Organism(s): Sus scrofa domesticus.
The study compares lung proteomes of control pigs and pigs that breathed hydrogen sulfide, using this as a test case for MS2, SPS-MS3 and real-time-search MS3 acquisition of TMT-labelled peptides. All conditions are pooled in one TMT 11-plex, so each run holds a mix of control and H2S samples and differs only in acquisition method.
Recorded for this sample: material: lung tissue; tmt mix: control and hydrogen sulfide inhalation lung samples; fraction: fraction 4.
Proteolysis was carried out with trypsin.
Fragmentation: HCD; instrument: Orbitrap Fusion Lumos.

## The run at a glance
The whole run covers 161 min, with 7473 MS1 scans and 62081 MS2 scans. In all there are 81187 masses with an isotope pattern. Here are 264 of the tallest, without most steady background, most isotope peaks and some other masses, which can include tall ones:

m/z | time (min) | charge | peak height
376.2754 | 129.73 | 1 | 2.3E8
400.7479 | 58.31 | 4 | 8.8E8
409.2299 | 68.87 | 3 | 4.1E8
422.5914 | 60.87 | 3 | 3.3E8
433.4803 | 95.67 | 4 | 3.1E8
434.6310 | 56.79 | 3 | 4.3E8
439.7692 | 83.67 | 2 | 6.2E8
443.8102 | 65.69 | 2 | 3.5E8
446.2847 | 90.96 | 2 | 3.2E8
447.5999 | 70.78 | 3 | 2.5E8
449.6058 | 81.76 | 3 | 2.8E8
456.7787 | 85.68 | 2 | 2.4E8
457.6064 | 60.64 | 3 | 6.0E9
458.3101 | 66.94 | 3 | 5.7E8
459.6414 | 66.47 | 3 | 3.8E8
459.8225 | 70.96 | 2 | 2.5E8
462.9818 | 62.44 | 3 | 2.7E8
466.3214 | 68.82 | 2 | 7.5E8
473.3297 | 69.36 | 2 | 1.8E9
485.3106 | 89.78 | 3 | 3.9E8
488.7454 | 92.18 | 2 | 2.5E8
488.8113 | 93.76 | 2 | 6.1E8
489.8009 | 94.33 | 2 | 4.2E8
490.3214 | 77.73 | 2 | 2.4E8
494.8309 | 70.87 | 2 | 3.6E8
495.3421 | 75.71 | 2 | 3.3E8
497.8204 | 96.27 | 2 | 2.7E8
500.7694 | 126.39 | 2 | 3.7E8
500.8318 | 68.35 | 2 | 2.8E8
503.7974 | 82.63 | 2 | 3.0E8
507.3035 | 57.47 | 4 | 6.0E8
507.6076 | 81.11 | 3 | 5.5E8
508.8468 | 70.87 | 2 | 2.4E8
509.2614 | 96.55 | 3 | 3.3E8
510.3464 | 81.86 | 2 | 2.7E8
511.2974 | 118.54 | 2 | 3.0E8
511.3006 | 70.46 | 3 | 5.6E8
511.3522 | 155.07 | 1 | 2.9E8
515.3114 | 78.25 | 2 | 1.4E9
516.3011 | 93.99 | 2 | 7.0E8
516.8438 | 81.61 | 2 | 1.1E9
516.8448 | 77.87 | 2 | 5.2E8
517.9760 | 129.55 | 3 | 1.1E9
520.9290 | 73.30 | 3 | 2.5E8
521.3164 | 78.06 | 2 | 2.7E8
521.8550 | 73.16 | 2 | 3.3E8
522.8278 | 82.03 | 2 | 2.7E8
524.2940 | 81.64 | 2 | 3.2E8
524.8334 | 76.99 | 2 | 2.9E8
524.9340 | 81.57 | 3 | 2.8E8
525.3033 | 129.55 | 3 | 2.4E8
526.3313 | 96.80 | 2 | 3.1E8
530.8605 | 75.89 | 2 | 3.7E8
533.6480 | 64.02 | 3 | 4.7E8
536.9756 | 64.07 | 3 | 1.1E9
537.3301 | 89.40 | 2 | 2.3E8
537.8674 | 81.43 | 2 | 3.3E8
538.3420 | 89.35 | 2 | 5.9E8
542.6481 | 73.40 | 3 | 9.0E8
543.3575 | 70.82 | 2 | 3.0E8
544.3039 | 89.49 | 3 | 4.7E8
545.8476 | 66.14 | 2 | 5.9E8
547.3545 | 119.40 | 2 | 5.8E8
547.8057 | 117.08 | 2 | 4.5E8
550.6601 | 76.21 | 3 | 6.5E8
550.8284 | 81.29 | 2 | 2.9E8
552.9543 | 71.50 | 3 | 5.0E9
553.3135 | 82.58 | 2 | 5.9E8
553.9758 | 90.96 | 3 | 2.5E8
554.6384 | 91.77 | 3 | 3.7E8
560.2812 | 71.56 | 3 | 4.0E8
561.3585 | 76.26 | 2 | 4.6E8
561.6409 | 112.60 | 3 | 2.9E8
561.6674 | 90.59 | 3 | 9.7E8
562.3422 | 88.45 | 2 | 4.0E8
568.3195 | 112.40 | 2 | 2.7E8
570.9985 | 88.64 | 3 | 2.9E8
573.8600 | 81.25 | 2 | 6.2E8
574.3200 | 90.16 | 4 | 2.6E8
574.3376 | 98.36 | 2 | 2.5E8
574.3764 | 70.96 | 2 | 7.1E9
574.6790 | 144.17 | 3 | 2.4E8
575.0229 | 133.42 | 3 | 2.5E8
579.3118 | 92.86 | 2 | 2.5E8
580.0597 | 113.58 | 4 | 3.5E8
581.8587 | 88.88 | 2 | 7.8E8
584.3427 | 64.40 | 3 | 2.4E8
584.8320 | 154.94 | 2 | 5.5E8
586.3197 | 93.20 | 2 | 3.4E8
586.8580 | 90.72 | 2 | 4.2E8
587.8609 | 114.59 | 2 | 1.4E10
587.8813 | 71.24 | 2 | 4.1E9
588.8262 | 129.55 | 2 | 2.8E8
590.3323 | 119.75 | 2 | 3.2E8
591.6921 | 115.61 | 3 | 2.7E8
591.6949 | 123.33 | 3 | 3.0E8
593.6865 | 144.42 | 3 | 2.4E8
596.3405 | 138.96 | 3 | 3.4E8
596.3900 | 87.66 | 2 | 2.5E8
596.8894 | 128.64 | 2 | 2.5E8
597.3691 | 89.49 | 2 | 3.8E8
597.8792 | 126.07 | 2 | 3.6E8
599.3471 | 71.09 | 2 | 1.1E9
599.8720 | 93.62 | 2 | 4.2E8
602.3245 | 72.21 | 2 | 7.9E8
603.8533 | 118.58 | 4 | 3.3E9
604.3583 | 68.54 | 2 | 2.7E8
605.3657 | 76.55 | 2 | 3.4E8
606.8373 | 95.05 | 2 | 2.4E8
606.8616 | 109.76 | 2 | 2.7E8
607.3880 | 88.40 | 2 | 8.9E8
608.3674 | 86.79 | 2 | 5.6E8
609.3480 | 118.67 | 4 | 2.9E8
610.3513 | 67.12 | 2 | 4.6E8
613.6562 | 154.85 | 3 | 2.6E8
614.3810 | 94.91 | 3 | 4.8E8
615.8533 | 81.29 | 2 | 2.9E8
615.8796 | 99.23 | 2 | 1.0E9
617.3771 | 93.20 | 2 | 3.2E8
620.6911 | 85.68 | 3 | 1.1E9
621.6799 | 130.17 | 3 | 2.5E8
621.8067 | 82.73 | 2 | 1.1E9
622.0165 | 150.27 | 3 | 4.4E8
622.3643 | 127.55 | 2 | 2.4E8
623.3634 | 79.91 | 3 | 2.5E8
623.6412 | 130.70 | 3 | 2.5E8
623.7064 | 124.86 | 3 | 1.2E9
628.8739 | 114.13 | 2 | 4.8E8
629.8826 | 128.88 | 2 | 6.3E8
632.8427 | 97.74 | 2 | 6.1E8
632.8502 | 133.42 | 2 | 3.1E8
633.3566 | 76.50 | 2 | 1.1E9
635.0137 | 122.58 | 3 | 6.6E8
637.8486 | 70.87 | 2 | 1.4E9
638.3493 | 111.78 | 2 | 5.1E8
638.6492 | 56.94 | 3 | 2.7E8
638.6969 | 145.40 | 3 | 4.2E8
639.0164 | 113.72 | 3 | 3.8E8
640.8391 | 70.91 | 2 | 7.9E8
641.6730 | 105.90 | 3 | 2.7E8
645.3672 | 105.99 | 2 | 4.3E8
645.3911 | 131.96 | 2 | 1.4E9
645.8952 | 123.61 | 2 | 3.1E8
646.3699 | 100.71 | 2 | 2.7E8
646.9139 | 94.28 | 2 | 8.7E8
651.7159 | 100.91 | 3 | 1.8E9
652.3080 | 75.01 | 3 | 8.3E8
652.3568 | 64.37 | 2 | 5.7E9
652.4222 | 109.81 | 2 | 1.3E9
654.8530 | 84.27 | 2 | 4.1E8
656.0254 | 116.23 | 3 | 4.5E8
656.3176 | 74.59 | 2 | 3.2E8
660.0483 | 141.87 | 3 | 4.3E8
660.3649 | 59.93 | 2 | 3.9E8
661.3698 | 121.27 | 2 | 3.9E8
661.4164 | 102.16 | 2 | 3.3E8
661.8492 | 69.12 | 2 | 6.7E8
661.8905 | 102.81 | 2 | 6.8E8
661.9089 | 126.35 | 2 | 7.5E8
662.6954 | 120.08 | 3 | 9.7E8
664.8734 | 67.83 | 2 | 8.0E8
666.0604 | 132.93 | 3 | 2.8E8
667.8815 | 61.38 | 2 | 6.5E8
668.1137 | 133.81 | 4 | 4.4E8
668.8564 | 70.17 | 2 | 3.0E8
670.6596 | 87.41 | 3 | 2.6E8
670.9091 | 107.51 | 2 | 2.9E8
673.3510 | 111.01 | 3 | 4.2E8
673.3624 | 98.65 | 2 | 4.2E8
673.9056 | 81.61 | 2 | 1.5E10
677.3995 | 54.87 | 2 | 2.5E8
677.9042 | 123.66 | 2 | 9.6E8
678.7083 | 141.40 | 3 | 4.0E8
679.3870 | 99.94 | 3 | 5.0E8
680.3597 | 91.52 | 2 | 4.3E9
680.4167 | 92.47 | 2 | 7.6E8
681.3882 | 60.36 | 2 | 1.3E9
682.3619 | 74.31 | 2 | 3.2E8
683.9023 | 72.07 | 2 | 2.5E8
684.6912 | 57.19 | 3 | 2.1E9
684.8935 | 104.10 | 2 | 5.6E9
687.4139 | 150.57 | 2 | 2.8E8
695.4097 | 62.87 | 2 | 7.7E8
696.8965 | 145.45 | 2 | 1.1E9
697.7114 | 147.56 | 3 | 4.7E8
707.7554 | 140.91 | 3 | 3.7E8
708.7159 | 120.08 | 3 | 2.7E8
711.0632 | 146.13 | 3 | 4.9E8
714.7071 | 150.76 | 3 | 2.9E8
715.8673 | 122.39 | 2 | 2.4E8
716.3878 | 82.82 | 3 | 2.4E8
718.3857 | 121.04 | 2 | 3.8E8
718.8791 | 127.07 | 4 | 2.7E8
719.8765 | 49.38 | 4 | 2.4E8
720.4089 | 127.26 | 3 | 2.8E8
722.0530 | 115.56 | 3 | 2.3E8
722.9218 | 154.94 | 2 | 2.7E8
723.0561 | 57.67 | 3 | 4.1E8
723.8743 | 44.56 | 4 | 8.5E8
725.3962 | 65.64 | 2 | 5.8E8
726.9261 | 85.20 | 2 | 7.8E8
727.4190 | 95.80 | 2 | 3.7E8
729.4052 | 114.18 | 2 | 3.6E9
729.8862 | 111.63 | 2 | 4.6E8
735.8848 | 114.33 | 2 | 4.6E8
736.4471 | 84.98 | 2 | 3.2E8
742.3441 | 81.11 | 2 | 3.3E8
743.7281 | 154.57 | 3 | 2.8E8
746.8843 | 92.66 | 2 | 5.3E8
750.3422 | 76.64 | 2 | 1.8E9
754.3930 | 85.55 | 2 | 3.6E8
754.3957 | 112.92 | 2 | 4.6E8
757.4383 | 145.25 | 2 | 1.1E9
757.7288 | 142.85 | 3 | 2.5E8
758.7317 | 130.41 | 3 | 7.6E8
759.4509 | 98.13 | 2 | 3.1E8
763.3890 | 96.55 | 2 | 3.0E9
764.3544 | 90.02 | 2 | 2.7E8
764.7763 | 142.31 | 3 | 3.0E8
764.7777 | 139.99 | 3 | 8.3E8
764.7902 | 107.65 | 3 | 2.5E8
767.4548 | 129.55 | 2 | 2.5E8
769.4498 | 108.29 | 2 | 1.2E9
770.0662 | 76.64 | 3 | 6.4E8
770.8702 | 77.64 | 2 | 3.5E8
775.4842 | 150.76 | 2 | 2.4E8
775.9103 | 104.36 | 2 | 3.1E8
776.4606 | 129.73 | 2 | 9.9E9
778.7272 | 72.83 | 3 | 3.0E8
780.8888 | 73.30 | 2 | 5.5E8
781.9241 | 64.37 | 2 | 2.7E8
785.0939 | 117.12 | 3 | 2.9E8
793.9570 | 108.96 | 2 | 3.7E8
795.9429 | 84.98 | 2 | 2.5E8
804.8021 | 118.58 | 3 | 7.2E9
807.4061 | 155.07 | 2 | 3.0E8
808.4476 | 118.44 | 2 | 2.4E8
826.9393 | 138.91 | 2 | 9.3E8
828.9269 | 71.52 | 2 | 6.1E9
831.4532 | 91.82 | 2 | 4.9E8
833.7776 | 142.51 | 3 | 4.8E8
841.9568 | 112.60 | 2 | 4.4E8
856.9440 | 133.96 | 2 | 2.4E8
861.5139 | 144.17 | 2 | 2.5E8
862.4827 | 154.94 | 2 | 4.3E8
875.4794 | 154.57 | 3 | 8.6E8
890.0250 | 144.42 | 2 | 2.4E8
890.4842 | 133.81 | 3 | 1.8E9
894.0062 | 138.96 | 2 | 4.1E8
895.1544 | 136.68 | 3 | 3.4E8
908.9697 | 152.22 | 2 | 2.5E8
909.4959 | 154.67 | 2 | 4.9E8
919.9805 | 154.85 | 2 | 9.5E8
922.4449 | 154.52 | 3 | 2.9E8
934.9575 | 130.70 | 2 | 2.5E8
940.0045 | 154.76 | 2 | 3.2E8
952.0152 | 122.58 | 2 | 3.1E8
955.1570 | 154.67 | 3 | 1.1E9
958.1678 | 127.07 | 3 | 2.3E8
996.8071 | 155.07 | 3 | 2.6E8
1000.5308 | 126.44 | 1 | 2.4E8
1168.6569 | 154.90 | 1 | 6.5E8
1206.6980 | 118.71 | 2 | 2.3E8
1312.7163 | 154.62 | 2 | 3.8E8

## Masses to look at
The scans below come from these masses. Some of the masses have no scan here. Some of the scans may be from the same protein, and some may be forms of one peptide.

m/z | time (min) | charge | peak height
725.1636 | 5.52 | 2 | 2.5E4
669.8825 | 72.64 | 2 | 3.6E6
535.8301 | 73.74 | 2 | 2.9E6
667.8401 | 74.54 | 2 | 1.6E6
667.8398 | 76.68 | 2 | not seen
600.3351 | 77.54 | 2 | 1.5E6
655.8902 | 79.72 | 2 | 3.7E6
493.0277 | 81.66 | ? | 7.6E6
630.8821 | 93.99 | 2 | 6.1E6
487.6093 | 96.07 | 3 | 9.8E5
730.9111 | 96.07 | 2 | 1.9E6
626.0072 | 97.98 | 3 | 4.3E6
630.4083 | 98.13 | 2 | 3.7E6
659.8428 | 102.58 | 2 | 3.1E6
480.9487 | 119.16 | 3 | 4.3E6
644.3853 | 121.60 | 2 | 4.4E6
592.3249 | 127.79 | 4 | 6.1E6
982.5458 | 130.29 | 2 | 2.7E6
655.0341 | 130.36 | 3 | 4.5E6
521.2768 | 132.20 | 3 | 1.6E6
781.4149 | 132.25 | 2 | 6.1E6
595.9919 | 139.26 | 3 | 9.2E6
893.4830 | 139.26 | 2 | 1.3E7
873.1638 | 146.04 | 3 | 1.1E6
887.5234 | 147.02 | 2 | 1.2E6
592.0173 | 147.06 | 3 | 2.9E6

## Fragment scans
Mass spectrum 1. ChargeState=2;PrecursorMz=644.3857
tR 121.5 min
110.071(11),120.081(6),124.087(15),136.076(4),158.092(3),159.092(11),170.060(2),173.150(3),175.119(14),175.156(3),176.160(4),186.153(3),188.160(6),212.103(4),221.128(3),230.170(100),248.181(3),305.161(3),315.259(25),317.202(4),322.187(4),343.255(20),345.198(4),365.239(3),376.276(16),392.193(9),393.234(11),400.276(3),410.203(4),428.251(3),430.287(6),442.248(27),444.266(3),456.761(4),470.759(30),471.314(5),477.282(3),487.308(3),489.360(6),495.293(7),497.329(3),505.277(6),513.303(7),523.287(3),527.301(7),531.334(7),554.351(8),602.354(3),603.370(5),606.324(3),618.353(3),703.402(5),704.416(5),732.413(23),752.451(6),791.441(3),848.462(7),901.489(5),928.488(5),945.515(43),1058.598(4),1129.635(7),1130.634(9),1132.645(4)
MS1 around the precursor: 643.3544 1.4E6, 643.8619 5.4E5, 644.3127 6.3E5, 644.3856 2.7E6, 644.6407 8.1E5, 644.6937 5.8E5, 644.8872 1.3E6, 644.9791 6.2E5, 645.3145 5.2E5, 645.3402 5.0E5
Assigned peaks:
- immonium F, 120.081
- y1-NH3, 158.092
- y1, 175.119
- int. PGG, 212.103
- intact tag, 230.170
- y2-NH3, 305.161
- a1, 315.259
- y2, 322.187
- b1, 343.255
- int. PGGPT, 410.203
- b3, 497.329
- int. PGGPTL, 523.287
- b4, 554.351
- b6, 752.451
- y7, 791.441
- y8, 848.462
- y9-NH3, 928.488
- y9, 945.515
What it could be:
  (tmt)-LPGGPTLTFR, 0.99
Protein: Peter pan homolog (PPAN, A0A8D0LRJ8)

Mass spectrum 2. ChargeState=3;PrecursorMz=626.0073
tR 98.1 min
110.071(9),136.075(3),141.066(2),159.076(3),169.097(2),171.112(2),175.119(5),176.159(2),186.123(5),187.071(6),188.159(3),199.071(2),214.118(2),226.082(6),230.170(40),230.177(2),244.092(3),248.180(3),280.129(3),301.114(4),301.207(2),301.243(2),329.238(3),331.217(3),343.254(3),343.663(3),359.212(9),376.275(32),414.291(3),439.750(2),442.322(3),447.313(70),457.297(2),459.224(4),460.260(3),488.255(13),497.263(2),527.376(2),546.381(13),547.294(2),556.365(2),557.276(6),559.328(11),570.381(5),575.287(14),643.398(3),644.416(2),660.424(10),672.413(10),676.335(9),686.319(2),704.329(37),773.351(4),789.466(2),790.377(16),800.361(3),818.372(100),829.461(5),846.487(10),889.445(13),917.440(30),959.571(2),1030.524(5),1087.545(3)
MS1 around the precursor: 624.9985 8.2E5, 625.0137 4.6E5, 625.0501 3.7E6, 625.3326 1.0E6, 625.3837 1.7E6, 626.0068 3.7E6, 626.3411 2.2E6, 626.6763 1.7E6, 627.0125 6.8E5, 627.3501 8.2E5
Assigned peaks:
- int. GE-CO, 159.076
- int. LG, 171.112
- int. NV-CO, 186.123
- int. GE, 187.071
- int. NV, 214.118
- int. EN-H2O, 226.082
- intact tag, 230.170
- int. EN, 244.092
- int. GEN, 301.114
- a1, 331.217
- b1, 359.212
- y1, 376.275
- y2, 447.313
- a2, 460.260
- b2, 488.255
- y3, 546.381
- a3, 547.294
- b3-H2O, 557.276
- b3, 575.287
- y4-NH3, 643.398
- y4, 660.424
- a4, 676.335
- b4-H2O, 686.319
- b4, 704.329
- y5, 789.466
- a5, 790.377
- b5-H2O, 800.361
- b5, 818.372
- y6-NH3, 829.461
- y6, 846.487
- a6, 889.445
- b6, 917.440
- y7, 959.571
- b7, 1030.524
- b8, 1087.545
What it could be:
  (tmt)-EESENVLGENVAK(tmt), 0.99
Protein: F-box only protein 7 (A0A8D1QSV4)

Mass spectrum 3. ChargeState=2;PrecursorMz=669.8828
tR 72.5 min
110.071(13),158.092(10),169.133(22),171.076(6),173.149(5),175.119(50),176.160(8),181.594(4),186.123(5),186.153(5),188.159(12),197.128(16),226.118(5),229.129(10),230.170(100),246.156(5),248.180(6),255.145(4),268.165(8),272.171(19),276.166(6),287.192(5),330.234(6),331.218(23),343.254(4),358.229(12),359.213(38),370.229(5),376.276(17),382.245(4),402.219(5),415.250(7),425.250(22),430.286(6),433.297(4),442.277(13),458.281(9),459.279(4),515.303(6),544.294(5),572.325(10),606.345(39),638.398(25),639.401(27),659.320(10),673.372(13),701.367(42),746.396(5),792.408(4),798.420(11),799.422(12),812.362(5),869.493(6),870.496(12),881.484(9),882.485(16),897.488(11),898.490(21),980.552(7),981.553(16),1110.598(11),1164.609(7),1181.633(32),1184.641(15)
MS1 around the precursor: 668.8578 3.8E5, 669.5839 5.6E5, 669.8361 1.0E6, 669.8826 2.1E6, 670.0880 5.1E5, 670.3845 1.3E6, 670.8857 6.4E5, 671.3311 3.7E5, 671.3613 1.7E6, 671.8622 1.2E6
Assigned peaks:
- y1-NH3, 158.092
- y1, 175.119
- y2-NH3, 229.129
- intact tag, 230.170
- y2, 246.156
- int. PVA, 268.165
- a1, 331.218
- b1, 359.213
- y4-NH3, 425.250
- a2, 430.286
- y4, 442.277
- b2, 458.281
- b3, 515.303
- b4, 572.325
- y6, 638.398
- a5, 673.372
- b5, 701.367
- b6, 798.420
- a7, 869.493
- y9, 881.484
- b7, 897.488
- y10, 980.552
What it could be:
  (tmt)-EVGGEPVPVAR, 0.99
Protein: Cytosolic arginine sensor for mTORC1 subunit 1 (CASTOR1, A0A8D1HLK9)

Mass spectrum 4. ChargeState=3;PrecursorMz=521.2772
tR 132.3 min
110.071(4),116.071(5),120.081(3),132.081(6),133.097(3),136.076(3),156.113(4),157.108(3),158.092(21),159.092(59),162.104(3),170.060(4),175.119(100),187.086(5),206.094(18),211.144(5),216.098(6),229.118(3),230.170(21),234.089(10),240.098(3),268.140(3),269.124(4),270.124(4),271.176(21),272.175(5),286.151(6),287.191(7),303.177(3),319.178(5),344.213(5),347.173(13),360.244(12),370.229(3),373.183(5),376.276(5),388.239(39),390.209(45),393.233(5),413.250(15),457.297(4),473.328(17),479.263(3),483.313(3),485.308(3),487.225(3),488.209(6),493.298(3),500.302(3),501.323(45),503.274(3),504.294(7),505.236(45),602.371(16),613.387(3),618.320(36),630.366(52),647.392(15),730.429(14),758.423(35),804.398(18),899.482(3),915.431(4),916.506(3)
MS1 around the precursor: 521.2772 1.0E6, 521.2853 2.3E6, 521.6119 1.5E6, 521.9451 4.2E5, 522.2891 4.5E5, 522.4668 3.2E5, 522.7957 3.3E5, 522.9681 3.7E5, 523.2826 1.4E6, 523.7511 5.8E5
Assigned peaks:
- y1-H2O, 157.108
- y1-NH3, 158.092
- immonium W, 159.092
- y1, 175.119
- int. SQ, 216.098
- int. ID, 229.118
- intact tag, 230.170
- y2-NH3, 286.151
- b1, 287.191
- y2, 303.177
- a2, 360.244
- b2-H2O, 370.229
- y3-NH3, 373.183
- b2, 388.239
- y3, 390.209
- a3, 473.328
- b3-H2O, 483.313
- y4-H2O, 487.225
- y4-NH3, 488.209
- b3, 501.323
- y4, 505.236
- a4, 602.371
- y5, 618.320
- b4, 630.366
- a5, 730.429
- b5, 758.423
- y6, 804.398
- y7-NH3, 915.431
What it could be:
  (tmt)-GTLEQWIDSQR, 0.99
Protein: Interferon-induced, double-stranded RNA-activated protein kinase (EIF2AK2, A0A287BKF1)

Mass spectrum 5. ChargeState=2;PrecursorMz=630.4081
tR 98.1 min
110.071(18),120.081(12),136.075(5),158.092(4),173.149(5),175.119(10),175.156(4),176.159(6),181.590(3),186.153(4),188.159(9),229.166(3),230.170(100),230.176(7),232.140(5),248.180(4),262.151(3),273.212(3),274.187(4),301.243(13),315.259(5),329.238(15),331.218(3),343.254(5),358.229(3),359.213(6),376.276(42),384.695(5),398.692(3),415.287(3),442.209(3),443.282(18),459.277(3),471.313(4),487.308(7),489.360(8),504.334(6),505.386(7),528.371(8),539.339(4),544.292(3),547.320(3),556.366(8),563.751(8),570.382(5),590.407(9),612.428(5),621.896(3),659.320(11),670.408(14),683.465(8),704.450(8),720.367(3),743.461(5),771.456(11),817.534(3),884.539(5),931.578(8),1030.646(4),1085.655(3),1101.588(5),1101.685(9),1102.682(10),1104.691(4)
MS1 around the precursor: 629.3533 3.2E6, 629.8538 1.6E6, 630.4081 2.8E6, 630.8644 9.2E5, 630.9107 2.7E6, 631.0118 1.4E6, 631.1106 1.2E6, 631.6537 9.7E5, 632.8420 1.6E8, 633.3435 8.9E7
Assigned peaks:
- intact tag, 230.170
- a1, 301.243
- b1, 329.238
- y1, 376.276
- a2, 415.287
- b2, 443.282
- y2, 489.360
- a3, 528.371
- b3-NH3, 539.339
- b3, 556.366
- y3, 590.407
- p-NH3^2, 621.896
- b4, 670.408
- y4, 704.450
- a5, 743.461
- b5, 771.456
- y5, 817.534
- b6, 884.539
- y6, 931.578
What it could be:
  (tmt)-VNLNTIK(tmt), 0.99
Protein: Peter pan homolog (PPAN, A0A8D0LRJ8)

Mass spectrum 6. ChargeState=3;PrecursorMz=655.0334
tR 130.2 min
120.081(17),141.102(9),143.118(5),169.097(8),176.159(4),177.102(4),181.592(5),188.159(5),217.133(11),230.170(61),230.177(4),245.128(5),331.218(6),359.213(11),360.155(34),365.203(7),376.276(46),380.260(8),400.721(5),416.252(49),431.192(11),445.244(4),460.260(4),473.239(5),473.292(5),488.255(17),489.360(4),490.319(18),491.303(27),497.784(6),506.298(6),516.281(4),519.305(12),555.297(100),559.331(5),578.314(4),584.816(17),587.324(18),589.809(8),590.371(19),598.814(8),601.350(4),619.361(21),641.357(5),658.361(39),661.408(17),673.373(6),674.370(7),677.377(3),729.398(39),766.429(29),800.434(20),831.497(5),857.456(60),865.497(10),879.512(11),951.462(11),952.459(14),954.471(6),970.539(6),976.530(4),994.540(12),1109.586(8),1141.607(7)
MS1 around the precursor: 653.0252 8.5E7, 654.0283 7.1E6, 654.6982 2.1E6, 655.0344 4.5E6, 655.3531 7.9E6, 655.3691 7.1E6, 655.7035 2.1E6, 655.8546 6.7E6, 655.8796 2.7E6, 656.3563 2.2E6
Assigned peaks:
- immonium F, 120.081
- intact tag, 230.170
- a1, 331.218
- b1, 359.213
- y1, 376.276
- a2, 460.260
- y2-H2O, 473.292
- b2, 488.255
- y2, 491.303
- a3, 559.331
- b3, 587.324
- y3, 590.371
- b4, 658.361
- y4, 661.408
- b5, 729.398
- b6, 800.434
- b7, 857.456
- y6, 865.497
- b8, 970.539
- y7-NH3, 976.530
What it could be:
  (tmt)-EEVAAAGLQGFAVDK(tmt), 0.99
Protein: CKLF like MARVEL transmembrane domain containing 5 (CMTM5, A0A4X1SFY9)

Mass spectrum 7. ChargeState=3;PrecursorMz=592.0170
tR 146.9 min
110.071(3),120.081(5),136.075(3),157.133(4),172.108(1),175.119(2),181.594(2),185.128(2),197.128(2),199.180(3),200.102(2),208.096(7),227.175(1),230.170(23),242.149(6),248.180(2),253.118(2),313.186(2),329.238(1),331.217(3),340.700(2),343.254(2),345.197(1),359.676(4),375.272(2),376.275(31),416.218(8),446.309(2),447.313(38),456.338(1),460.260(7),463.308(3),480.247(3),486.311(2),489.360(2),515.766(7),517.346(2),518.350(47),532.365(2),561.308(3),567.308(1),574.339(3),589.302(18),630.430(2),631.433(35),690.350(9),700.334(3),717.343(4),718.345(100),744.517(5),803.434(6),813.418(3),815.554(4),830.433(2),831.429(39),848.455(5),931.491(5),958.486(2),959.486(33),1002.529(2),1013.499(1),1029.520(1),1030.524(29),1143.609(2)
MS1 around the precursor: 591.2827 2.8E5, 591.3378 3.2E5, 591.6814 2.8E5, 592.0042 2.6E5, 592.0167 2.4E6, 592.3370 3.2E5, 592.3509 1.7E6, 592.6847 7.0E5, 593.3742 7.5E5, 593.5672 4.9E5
Assigned peaks:
- int. AI-CO, 157.133
- int. QA-CO, 172.108
- int. AI, 185.128
- int. IL-CO, 199.180
- int. QA, 200.102
- int. IL, 227.175
- intact tag, 230.170
- int. LQ, 242.149
- int. LQA, 313.186
- b1, 331.217
- y1, 376.275
- y2, 447.313
- b2, 460.260
- y3, 518.350
- a3, 561.308
- b3, 589.302
- y4, 631.433
- a4, 690.350
- b4-H2O, 700.334
- b4, 718.345
- y5, 744.517
- a5, 803.434
- b5-H2O, 813.418
- y6, 815.554
- b5, 831.429
- a6, 931.491
- b6, 959.486
- a7, 1002.529
- b7-NH3, 1013.499
- b7, 1030.524
- b8, 1143.609
What it could be:
  (tmt)-TEEELQAILAAK(tmt), 0.99
Protein: Peter pan homolog (PPAN, A0A8D0LRJ8)

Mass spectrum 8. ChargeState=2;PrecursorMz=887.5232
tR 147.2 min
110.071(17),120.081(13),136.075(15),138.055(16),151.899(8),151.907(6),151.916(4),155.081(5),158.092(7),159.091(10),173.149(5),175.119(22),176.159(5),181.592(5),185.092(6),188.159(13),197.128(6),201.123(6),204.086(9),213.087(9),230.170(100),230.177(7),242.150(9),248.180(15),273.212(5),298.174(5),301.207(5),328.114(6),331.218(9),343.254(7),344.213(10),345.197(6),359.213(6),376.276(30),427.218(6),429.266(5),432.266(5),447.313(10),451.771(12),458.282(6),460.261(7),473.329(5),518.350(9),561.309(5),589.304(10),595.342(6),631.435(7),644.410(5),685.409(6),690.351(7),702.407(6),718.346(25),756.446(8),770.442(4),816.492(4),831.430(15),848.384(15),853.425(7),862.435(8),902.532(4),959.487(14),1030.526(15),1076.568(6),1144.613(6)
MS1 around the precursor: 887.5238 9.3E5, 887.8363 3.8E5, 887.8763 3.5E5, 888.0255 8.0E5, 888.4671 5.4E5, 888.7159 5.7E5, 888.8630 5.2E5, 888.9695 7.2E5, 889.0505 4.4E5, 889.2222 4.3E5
The same neutral mass as scan 7, at another charge and at about the same time. Shared peaks include that scan's b4, b5, b6, b7, y1, y2, y3 and y4.
Assigned peaks:
- intact tag, 230.170
- b1, 331.218
- y1, 376.276
- a2, 432.266
- y2, 447.313
- b2, 460.261
- y3, 518.350
- a3, 561.309
- b3, 589.304
- y4, 631.435
- a4, 690.351
- b4, 718.346
- b5, 831.430
- b6, 959.487
- b7, 1030.526
What it could be:
  (tmt)-TEEELQAILAAK(tmt), 0.99
Protein: Peter pan homolog (PPAN, A0A8D0LRJ8)

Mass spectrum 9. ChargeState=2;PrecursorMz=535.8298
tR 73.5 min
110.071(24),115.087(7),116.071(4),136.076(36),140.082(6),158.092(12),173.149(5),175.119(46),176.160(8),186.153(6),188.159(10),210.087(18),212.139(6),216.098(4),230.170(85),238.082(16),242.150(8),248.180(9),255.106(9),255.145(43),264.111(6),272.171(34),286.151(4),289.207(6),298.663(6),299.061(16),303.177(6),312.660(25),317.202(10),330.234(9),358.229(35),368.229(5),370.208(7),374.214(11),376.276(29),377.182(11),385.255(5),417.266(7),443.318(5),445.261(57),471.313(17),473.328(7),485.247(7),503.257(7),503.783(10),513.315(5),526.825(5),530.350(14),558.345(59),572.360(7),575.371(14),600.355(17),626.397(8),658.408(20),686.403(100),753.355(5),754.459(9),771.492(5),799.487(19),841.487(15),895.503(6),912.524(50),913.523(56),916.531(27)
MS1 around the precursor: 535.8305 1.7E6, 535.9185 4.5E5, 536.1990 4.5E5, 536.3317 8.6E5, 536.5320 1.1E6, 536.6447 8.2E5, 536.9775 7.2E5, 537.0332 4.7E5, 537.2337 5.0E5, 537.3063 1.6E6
Assigned peaks:
- y1-NH3, 158.092
- y1, 175.119
- intact tag, 230.170
- y2-NH3, 255.145
- y2, 272.171
- a1, 289.207
- b1, 317.202
- y3-NH3, 368.229
- int. QLQ, 370.208
- y3, 385.255
- a2, 417.266
- b2, 445.261
- y4, 513.315
- p-H2O^2, 526.825
- a3, 530.350
- b3, 558.345
- y5, 626.397
- a4, 658.408
- b4, 686.403
- y6, 754.459
- a5, 771.492
- b5, 799.487
What it could be:
  (tmt)-SQLQIPR, 0.99
Protein: Phosphofurin acidic cluster sorting protein 2 (PACS2, A0A0B8RVM7)

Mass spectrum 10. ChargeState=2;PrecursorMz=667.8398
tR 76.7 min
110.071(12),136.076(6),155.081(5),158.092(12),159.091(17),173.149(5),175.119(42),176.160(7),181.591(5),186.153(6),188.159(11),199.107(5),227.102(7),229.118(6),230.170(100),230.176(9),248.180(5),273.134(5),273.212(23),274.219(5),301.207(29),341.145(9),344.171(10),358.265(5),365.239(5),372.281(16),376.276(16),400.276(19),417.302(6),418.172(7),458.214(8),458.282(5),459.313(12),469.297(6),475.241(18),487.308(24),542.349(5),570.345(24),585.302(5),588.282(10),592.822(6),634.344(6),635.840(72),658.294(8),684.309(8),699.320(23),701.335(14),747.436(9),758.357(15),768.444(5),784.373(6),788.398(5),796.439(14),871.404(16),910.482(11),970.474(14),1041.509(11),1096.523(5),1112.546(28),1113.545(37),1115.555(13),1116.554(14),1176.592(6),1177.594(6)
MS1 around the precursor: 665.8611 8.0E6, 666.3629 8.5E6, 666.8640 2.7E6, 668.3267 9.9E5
Assigned peaks:
- y1-NH3, 158.092
- immonium W, 159.091
- y1, 175.119
- intact tag, 230.170
- a1, 273.212
- b1, 301.207
- int. PEN, 341.145
- y2-NH3, 344.171
- a2, 372.281
- b2, 400.276
- y3-NH3, 458.214
- a3, 459.313
- b3-H2O, 469.297
- y3, 475.241
- b3, 487.308
- b4-CH4SO, 570.345
- b4, 634.344
- p-CH4SO^2, 635.840
- y5-NH3, 684.309
- y5, 701.335
- y6-CH4SO, 784.373
- b6-CH4SO, 796.439
- y7-CH4SO, 871.404
- b7-CH4SO, 910.482
- y8-CH4SO, 970.474
What it could be:
  (tmt)-AVSM(ox)PENWR, 0.99
Protein: F-box only protein 7 (A0A8D1QSV4)

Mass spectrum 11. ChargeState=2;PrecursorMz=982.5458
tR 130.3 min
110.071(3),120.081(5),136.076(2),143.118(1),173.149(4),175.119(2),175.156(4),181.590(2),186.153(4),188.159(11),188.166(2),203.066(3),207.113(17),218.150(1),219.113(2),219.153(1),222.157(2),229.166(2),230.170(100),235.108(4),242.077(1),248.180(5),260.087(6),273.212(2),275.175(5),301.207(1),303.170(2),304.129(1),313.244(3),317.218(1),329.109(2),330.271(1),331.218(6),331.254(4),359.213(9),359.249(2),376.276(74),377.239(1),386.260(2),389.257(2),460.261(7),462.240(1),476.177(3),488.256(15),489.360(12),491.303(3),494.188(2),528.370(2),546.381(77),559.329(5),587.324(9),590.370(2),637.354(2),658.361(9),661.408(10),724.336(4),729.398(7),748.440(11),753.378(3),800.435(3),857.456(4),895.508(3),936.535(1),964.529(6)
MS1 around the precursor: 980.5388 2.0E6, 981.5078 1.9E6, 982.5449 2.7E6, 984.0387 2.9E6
Assigned peaks:
- immonium F, 120.081
- intact tag, 230.170
- a1, 331.218
- b1, 359.213
- y1-NH3, 359.249
- y1, 376.276
- a2, 460.261
- b2, 488.256
- y2, 491.303
- a3, 559.329
- b3, 587.324
- y3, 590.370
- b4, 658.361
- y4, 661.408
- b5, 729.398
- b6, 800.435
- b7, 857.456
What it could be:
  (tmt)-EEVAAAGLQGFAVDK(tmt) picked at isotope +1, 0.85
  (tmt)-EEVAAAGLQ(deam)GFAVDK(tmt), 0.10
Either deamidation, or the instrument picked a heavier isotope.
Protein: CKLF like MARVEL transmembrane domain containing 5 (CMTM5, A0A4X1SFY9)

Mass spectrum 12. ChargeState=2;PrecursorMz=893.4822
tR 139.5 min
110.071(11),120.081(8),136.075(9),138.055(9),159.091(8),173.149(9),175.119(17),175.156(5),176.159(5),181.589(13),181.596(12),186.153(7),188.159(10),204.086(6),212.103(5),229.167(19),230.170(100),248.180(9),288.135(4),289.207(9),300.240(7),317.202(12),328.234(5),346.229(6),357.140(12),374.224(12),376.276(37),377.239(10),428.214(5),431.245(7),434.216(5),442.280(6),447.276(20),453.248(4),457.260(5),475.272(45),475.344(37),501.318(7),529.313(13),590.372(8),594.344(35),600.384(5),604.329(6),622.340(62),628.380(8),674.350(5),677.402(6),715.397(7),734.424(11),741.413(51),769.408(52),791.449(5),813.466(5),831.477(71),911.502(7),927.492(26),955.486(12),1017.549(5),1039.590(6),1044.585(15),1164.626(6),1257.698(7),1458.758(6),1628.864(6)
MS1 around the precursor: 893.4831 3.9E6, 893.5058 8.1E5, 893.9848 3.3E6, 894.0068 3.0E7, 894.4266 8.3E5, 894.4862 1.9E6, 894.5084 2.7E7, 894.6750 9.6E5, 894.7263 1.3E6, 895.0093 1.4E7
Assigned peaks:
- immonium F, 120.081
- immonium W, 159.091
- intact tag, 230.170
- a1, 289.207
- b1, 317.202
- a2, 346.229
- int. PGSD, 357.140
- b2, 374.224
- y1, 376.276
- a3, 447.276
- b3-H2O, 457.260
- b3, 475.272
- y2, 475.344
- y3, 590.372
- a4, 594.344
- b4-H2O, 604.329
- b4, 622.340
- y4, 677.402
- y5, 734.424
- a5, 741.413
- b5, 769.408
- y6-H2O, 813.466
- y6, 831.477
- a6, 927.492
- b6, 955.486
- y7, 1017.549
- y8, 1164.626
What it could be:
  (tmt)-SGTFFWPGSDVK(tmt), 0.99
Protein: Alkaline phosphodiesterase I (ENPP1, A0A0B8S088)

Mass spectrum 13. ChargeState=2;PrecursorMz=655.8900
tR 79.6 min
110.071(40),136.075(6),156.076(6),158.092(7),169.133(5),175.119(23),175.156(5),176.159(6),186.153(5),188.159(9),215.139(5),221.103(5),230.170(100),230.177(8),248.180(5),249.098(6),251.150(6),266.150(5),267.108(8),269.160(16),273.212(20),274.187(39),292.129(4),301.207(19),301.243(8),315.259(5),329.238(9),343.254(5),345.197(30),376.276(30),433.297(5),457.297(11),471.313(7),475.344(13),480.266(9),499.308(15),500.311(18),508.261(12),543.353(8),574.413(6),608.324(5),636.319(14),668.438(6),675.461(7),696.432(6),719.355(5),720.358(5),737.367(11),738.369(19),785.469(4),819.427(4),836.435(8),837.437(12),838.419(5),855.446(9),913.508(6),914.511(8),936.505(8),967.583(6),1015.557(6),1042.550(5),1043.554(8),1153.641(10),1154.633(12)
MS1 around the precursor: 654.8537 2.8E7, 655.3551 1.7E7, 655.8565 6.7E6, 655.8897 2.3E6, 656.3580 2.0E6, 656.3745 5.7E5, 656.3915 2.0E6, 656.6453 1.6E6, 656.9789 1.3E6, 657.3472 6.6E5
Assigned peaks:
- immonium Y, 136.075
- intact tag, 230.170
- b1, 345.197
- y1, 376.276
- y2, 475.344
- a2, 480.266
- b2, 508.261
- y3, 574.413
- a3, 608.324
- b3, 636.319
- y4, 675.461
- b4-H2O, 719.355
- b4, 737.367
- b5, 836.435
What it could be:
  (tmt)-DYQTVVK(tmt), 0.99
Protein: Serine/threonine-protein phosphatase (PPP5C, A0A8D1XA88)

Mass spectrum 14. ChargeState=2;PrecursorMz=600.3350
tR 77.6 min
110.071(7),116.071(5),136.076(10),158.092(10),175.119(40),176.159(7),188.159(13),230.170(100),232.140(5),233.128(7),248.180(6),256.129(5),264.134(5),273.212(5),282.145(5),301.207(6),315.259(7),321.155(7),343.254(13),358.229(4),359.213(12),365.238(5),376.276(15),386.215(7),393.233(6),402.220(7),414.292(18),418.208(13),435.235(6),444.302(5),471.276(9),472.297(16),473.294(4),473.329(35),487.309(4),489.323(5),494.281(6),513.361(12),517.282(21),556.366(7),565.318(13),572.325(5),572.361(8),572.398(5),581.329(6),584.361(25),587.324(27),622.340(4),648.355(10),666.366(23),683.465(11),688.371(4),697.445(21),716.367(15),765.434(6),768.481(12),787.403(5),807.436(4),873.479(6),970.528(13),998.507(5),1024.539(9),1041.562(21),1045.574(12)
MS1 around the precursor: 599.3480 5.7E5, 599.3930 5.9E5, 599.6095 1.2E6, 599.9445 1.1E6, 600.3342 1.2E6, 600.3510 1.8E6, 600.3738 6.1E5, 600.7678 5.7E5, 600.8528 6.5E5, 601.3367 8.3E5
Assigned peaks:
- immonium Y, 136.076
- y1-NH3, 158.092
- y1, 175.119
- intact tag, 230.170
- y2-NH3, 321.155
- a1, 365.238
- b1, 393.233
- y3-NH3, 418.208
- y3, 435.235
- b2, 494.281
- b3, 565.318
- b4-H2O, 648.355
- b4, 666.366
- y6-H2O, 688.371
- b5, 765.434
- y7, 807.436
What it could be:
  (tmt)-YTATVPYR, 0.99
Protein: a variant or close relative of 7-dehydrocholesterol reductase (DHCR7, A0A8D0MBS8)

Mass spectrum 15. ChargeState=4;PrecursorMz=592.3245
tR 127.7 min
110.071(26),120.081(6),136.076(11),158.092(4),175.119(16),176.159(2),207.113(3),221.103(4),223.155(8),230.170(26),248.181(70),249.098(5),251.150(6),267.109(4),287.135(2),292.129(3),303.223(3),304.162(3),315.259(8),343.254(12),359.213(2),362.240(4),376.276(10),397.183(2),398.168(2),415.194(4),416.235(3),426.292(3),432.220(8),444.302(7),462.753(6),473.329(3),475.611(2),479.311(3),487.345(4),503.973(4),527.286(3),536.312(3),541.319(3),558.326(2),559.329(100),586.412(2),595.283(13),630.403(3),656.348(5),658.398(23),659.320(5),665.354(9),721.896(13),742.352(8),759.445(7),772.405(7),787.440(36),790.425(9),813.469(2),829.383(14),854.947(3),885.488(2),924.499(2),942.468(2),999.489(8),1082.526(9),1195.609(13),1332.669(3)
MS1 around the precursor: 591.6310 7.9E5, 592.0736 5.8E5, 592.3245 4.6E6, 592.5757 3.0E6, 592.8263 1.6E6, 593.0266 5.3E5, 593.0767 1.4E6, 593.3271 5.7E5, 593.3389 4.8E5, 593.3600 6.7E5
Assigned peaks:
- immonium H, 110.071
- immonium F, 120.081
- immonium Y, 136.076
- y1-NH3, 158.092
- y1, 175.119
- intact tag, 230.170
- y2-NH3, 287.135
- y2, 304.162
- int. SFY, 398.168
- y6^2, 415.194
- y3, 432.220
- y4, 595.283
- y5, 742.352
- y6, 829.383
- b14^2, 885.488
- y7, 942.468
- y8, 999.489
- y9-H2O, 1082.526
- y10-H2O, 1195.609
- y11-H2O, 1332.669
What it could be:
  (tmt)-ARITDVEHITGLSFYQER picked at isotope +2, 0.90
Protein: Alkaline phosphodiesterase I (ENPP1, A0A0B8S088)

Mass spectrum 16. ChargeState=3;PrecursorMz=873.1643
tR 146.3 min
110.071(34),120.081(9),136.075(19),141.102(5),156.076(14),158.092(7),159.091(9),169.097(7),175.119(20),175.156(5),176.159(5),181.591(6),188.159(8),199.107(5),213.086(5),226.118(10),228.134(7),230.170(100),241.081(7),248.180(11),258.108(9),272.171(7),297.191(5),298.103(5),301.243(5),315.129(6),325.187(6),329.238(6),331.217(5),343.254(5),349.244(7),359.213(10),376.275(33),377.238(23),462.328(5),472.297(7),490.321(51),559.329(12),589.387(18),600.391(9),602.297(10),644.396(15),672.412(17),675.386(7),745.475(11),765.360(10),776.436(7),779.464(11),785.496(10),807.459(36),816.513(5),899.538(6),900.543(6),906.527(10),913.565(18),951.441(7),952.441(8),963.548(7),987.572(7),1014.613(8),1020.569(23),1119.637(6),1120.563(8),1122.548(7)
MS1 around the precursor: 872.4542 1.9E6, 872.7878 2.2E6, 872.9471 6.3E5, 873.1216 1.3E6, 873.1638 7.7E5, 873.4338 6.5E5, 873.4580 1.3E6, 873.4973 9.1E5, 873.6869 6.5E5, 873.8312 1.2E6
Assigned peaks:
- immonium F, 120.081
- immonium Y, 136.075
- int. PAG, 226.118
- int. GAV, 228.134
- intact tag, 230.170
- int. EGA, 258.108
- int. QEG, 315.129
- int. PAGV, 325.187
- a1, 349.244
- y1, 376.275
- b1, 377.238
- a2, 462.328
- b2, 490.321
- y3, 589.387
- b4, 644.396
- y5, 745.475
- a5, 779.464
- b5, 807.459
- y6, 816.513
- b6, 906.527
- y7, 913.565
- b7, 963.548
- y8, 1014.613
- b8, 1020.569
- b9, 1119.637
What it could be:
  (tmt)-FLPGYVGGVQEGAVTPAGVVNK(tmt), 0.99
Protein: 7-dehydrocholesterol reductase (DHCR7, A0A8D0MBS8)
Another precursor seems to contribute: (tmt)-EISLLNSIHENFSQAMASPAAR [z=3] - y1 175.119, b2 472.297, b3 559.329, b4 672.412, b5 785.496, b6 899.538

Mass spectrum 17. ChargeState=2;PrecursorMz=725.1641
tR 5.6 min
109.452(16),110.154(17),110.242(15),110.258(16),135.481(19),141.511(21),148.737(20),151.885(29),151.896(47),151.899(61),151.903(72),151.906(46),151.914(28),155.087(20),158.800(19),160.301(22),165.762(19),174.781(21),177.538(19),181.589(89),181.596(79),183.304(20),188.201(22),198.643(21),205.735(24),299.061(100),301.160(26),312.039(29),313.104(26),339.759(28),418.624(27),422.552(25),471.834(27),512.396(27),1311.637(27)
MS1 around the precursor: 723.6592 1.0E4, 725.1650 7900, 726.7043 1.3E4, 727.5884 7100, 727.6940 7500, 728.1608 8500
Assigned peaks: no assignments
What it could be: no reliable match

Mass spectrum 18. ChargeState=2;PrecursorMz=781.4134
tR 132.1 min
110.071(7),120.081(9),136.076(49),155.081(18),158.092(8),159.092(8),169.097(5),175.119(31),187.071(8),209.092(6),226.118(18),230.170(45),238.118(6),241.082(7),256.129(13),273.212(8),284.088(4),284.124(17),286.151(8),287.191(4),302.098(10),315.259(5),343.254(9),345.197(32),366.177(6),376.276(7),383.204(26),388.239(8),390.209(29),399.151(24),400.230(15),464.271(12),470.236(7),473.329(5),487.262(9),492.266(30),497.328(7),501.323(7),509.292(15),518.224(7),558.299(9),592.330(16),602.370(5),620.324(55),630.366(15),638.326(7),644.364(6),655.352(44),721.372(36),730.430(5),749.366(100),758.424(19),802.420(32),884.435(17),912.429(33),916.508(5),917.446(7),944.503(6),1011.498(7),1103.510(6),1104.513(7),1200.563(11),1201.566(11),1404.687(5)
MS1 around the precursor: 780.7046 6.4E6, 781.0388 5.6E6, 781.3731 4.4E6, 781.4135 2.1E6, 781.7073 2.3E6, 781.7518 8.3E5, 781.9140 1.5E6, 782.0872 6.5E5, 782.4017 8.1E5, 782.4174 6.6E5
Same neutral mass as scan 4, in a different charge state and at about the same time. The peaks in common include that scan's b1, b2, b3, b4, b5, y1 and y3.
Assigned peaks:
- y1-NH3, 158.092
- immonium W, 159.092
- y1, 175.119
- intact tag, 230.170
- y2-NH3, 286.151
- b1, 287.191
- b2, 388.239
- y3, 390.209
- a3, 473.329
- b3, 501.323
- a4, 602.370
- b4, 630.366
- y10^2, 638.326
- a5, 730.430
- b5, 758.424
- a6, 916.508
- b6, 944.503
What it could be:
  (tmt)-GTLEQWIDSQR, 0.99
Protein: Interferon-induced, double-stranded RNA-activated protein kinase (EIF2AK2, A0A287BKF1)
Another precursor seems to contribute: (tmt)-DFQEYVEPGEDFPASPQR [z=3] - y3 400.230, y4 487.262, b2 492.266, y5 558.299, b3 620.324, y6 655.352, b4 749.366, y7 802.420, b5 912.429, y8 917.446, b6 1011.498, y10 1103.510, y11 1200.563

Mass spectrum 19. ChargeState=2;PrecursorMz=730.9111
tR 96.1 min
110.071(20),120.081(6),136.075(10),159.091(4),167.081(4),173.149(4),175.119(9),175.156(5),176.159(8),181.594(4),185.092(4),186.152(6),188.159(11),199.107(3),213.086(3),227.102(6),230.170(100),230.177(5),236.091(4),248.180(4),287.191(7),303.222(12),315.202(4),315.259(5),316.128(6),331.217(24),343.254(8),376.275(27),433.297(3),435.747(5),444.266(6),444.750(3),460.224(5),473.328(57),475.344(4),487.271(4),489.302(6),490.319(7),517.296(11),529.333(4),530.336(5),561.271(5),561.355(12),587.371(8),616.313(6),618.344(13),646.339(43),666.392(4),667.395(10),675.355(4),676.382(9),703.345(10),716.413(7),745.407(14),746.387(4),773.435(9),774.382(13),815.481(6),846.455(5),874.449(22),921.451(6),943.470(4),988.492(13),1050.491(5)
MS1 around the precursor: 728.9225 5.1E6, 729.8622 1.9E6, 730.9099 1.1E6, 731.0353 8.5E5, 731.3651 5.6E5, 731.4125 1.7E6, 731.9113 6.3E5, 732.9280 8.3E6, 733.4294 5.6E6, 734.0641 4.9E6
Assigned peaks:
- immonium W, 159.091
- intact tag, 230.170
- a1, 303.222
- int. WE, 316.128
- b1, 331.217
- y1, 376.275
- y2, 473.328
- a2, 489.302
- b2, 517.296
- y3, 587.371
- a3, 618.344
- b3, 646.339
- y4, 716.413
- b4, 745.407
- y5, 815.481
- a5, 846.455
- b5, 874.449
- b6, 988.492
What it could be:
  (tmt)-TWEVENPK(tmt), 0.99
Protein: WD repeat-containing protein 70 (A0A8D1MMB2)
Another precursor seems to contribute: (tmt)-QEESAFESPSPPDAGGK(tmt) [z=3] - y2 433.297, b2 487.271, y3 490.319, y4 561.355, b3 616.313, y5 676.382, b4 703.345, y6 773.435, b5 774.382, b6 921.451, b7 1050.491

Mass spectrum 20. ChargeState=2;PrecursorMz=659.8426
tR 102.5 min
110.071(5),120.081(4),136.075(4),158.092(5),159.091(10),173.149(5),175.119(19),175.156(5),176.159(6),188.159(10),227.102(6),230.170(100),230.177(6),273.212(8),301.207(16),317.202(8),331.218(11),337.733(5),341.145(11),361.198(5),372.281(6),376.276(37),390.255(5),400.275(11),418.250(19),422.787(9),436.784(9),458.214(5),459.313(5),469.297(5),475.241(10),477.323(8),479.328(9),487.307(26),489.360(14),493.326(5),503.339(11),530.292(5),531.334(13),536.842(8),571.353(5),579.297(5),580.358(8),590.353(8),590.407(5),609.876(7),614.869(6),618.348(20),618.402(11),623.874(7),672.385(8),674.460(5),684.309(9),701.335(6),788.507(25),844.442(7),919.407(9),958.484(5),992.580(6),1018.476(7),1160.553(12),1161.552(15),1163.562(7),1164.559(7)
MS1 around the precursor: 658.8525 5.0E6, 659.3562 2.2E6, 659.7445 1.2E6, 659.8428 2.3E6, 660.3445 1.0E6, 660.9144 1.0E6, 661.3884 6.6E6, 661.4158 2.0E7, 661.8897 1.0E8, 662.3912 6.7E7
Relative to scan 10, the neutral mass is about 15.99 Da lighter. Recurring here: that scan's b1, b2, b3, y1, y3 and y5. Moved by the same mass: scan 10's b4 to 618.348.
Assigned peaks:
- y1-NH3, 158.092
- immonium W, 159.091
- y1, 175.119
- intact tag, 230.170
- a1, 273.212
- b1, 301.207
- int. PEN, 341.145
- y2, 361.198
- a2, 372.281
- b2, 400.275
- y3-NH3, 458.214
- a3, 459.313
- b3-H2O, 469.297
- y3, 475.241
- b3, 487.307
- a4, 590.353
- b4, 618.348
- y5-NH3, 684.309
- y5, 701.335
- b6, 844.442
- y7, 919.407
- b7, 958.484
- y8, 1018.476
What it could be:
  (tmt)-AVSMPENWR, 0.99
Protein: F-box only protein 7 (A0A8D1QSV4)

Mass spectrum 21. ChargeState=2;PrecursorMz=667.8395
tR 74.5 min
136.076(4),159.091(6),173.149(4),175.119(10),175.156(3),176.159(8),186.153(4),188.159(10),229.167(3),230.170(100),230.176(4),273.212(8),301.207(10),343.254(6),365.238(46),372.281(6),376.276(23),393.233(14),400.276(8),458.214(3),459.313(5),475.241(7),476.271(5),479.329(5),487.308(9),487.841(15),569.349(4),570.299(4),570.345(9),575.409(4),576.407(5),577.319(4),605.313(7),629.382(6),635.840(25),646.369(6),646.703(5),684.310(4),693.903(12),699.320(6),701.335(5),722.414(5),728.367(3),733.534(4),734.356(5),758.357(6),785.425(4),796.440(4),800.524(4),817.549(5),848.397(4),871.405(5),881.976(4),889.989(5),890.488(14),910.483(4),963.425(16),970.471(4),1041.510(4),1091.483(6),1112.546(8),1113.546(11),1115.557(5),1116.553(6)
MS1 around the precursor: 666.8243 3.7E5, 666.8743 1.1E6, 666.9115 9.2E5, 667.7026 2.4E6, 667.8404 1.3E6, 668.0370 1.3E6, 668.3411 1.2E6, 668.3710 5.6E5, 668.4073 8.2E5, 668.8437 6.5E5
Same precursor as scan 10, but 2 min earlier. Recurring here: scan 10's b1, b2, b3, y1, y3 and y5.
Assigned peaks:
- immonium W, 159.091
- y1, 175.119
- intact tag, 230.170
- a1, 273.212
- b1, 301.207
- a2, 372.281
- b2, 400.276
- y3-NH3, 458.214
- a3, 459.313
- y3, 475.241
- b3, 487.308
- b4-CH4SO, 570.345
- p-CH4SO^2, 635.840
- y5-NH3, 684.310
- y5, 701.335
- b6-CH4SO, 796.440
- y7-CH4SO, 871.405
- b7-CH4SO, 910.483
- y8-CH4SO, 970.471
What it could be:
  (tmt)-AVSM(ox)PENWR, 0.90
Protein: F-box only protein 7 (A0A8D1QSV4)

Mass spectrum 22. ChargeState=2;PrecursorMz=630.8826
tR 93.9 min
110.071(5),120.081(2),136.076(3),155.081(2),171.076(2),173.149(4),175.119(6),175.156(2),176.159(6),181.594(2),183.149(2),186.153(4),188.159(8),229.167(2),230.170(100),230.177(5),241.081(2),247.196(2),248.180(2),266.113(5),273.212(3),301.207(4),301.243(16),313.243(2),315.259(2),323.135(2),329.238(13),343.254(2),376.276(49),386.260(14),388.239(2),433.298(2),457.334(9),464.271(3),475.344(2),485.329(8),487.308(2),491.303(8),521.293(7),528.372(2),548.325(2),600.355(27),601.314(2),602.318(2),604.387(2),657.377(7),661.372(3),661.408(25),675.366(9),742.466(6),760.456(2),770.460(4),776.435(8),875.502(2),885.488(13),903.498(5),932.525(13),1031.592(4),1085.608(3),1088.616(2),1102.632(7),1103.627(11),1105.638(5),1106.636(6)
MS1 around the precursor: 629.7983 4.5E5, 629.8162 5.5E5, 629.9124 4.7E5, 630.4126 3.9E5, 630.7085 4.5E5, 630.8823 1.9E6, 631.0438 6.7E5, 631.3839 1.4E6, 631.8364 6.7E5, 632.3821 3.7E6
Assigned peaks:
- intact tag, 230.170
- y1, 376.276
- y2, 491.303
- b3, 600.355
- y3, 604.387
- b4, 657.377
- y4, 661.408
- a5, 742.466
- b5, 770.460
- b6, 885.488
What it could be:
  (tmt)-EIQGIDK(tmt), 0.30
  something unlisted, 0.70
Protein: Protein phosphatase 1 regulatory subunit 3A (PPP1R3A, A0A8D2BJC8), if the peptide is right

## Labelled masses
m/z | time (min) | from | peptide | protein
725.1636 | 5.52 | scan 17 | unknown | -
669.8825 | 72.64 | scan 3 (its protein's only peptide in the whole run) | (tmt)-EVGGEPVPVAR | CASTOR1 (rests on one peptide)
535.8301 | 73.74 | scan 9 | (tmt)-SQLQIPR | PACS2
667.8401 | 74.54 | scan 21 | (tmt)-AVSM(ox)PENWR | F-box only protein 7 (A0A8D1QSV4)
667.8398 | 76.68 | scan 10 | (tmt)-AVSM(ox)PENWR | F-box only protein 7 (A0A8D1QSV4)
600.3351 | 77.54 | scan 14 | (tmt)-YTATVPYR | a variant or close relative of DHCR7
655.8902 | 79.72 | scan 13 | (tmt)-DYQTVVK(tmt) | PPP5C
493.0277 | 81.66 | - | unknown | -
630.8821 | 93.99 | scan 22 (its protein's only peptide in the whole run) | (tmt)-EIQGIDK(tmt) (only a guess) | PPP1R3A, if the peptide is right (rests on one peptide)
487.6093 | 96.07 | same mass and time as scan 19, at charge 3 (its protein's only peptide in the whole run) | (tmt)-TWEVENPK(tmt) | WD repeat-containing protein 70 (A0A8D1MMB2) (rests on one peptide)
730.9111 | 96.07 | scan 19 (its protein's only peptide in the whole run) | (tmt)-TWEVENPK(tmt) | WD repeat-containing protein 70 (A0A8D1MMB2) (rests on one peptide)
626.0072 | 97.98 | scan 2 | (tmt)-EESENVLGENVAK(tmt) | F-box only protein 7 (A0A8D1QSV4)
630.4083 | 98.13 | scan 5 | (tmt)-VNLNTIK(tmt) | PPAN
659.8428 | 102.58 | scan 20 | (tmt)-AVSMPENWR | F-box only protein 7 (A0A8D1QSV4)
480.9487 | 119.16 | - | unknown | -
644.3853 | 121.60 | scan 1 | (tmt)-LPGGPTLTFR | PPAN
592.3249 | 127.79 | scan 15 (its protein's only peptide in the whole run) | (tmt)-ARITDVEHITGLSFYQER picked at isotope +2 | ENPP1 (rests on one peptide)
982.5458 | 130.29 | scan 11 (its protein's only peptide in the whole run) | (tmt)-EEVAAAGLQGFAVDK(tmt) picked at isotope +1 | CMTM5 (rests on one peptide)
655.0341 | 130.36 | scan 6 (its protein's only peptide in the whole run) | (tmt)-EEVAAAGLQGFAVDK(tmt) | CMTM5 (rests on one peptide)
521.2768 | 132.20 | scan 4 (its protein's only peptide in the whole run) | (tmt)-GTLEQWIDSQR | EIF2AK2 (rests on one peptide)
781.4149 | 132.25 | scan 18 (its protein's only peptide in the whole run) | (tmt)-GTLEQWIDSQR | EIF2AK2 (rests on one peptide)
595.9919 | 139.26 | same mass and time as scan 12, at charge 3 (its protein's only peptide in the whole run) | (tmt)-SGTFFWPGSDVK(tmt) | ENPP1 (rests on one peptide)
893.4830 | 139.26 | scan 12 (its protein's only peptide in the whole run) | (tmt)-SGTFFWPGSDVK(tmt) | ENPP1 (rests on one peptide)
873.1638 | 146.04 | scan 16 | (tmt)-FLPGYVGGVQEGAVTPAGVVNK(tmt) | DHCR7
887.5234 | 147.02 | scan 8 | (tmt)-TEEELQAILAAK(tmt) | PPAN
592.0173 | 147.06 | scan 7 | (tmt)-TEEELQAILAAK(tmt) | PPAN

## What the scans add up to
- Scans 1, 5, 7 and 8: 3 peptides of Peter pan homolog (PPAN, A0A8D0LRJ8). These scans cover residues 102-111, 172-178 and 304-315 of its 469 residues.
- Scans 2, 10, 20 and 21: 2 peptides of F-box only protein 7 (A0A8D1QSV4). These scans cover residues 300-308 and 367-379 of its 606 residues.
- Scans 12 and 15: 2 peptides of Alkaline phosphodiesterase I (ENPP1, A0A0B8S088). These scans cover residues 265-276 and 740-757 of its 778 residues.
- Scans 14 and 16: 2 peptides of 7-dehydrocholesterol reductase (DHCR7, A0A8D0MBS8) or of its close relatives.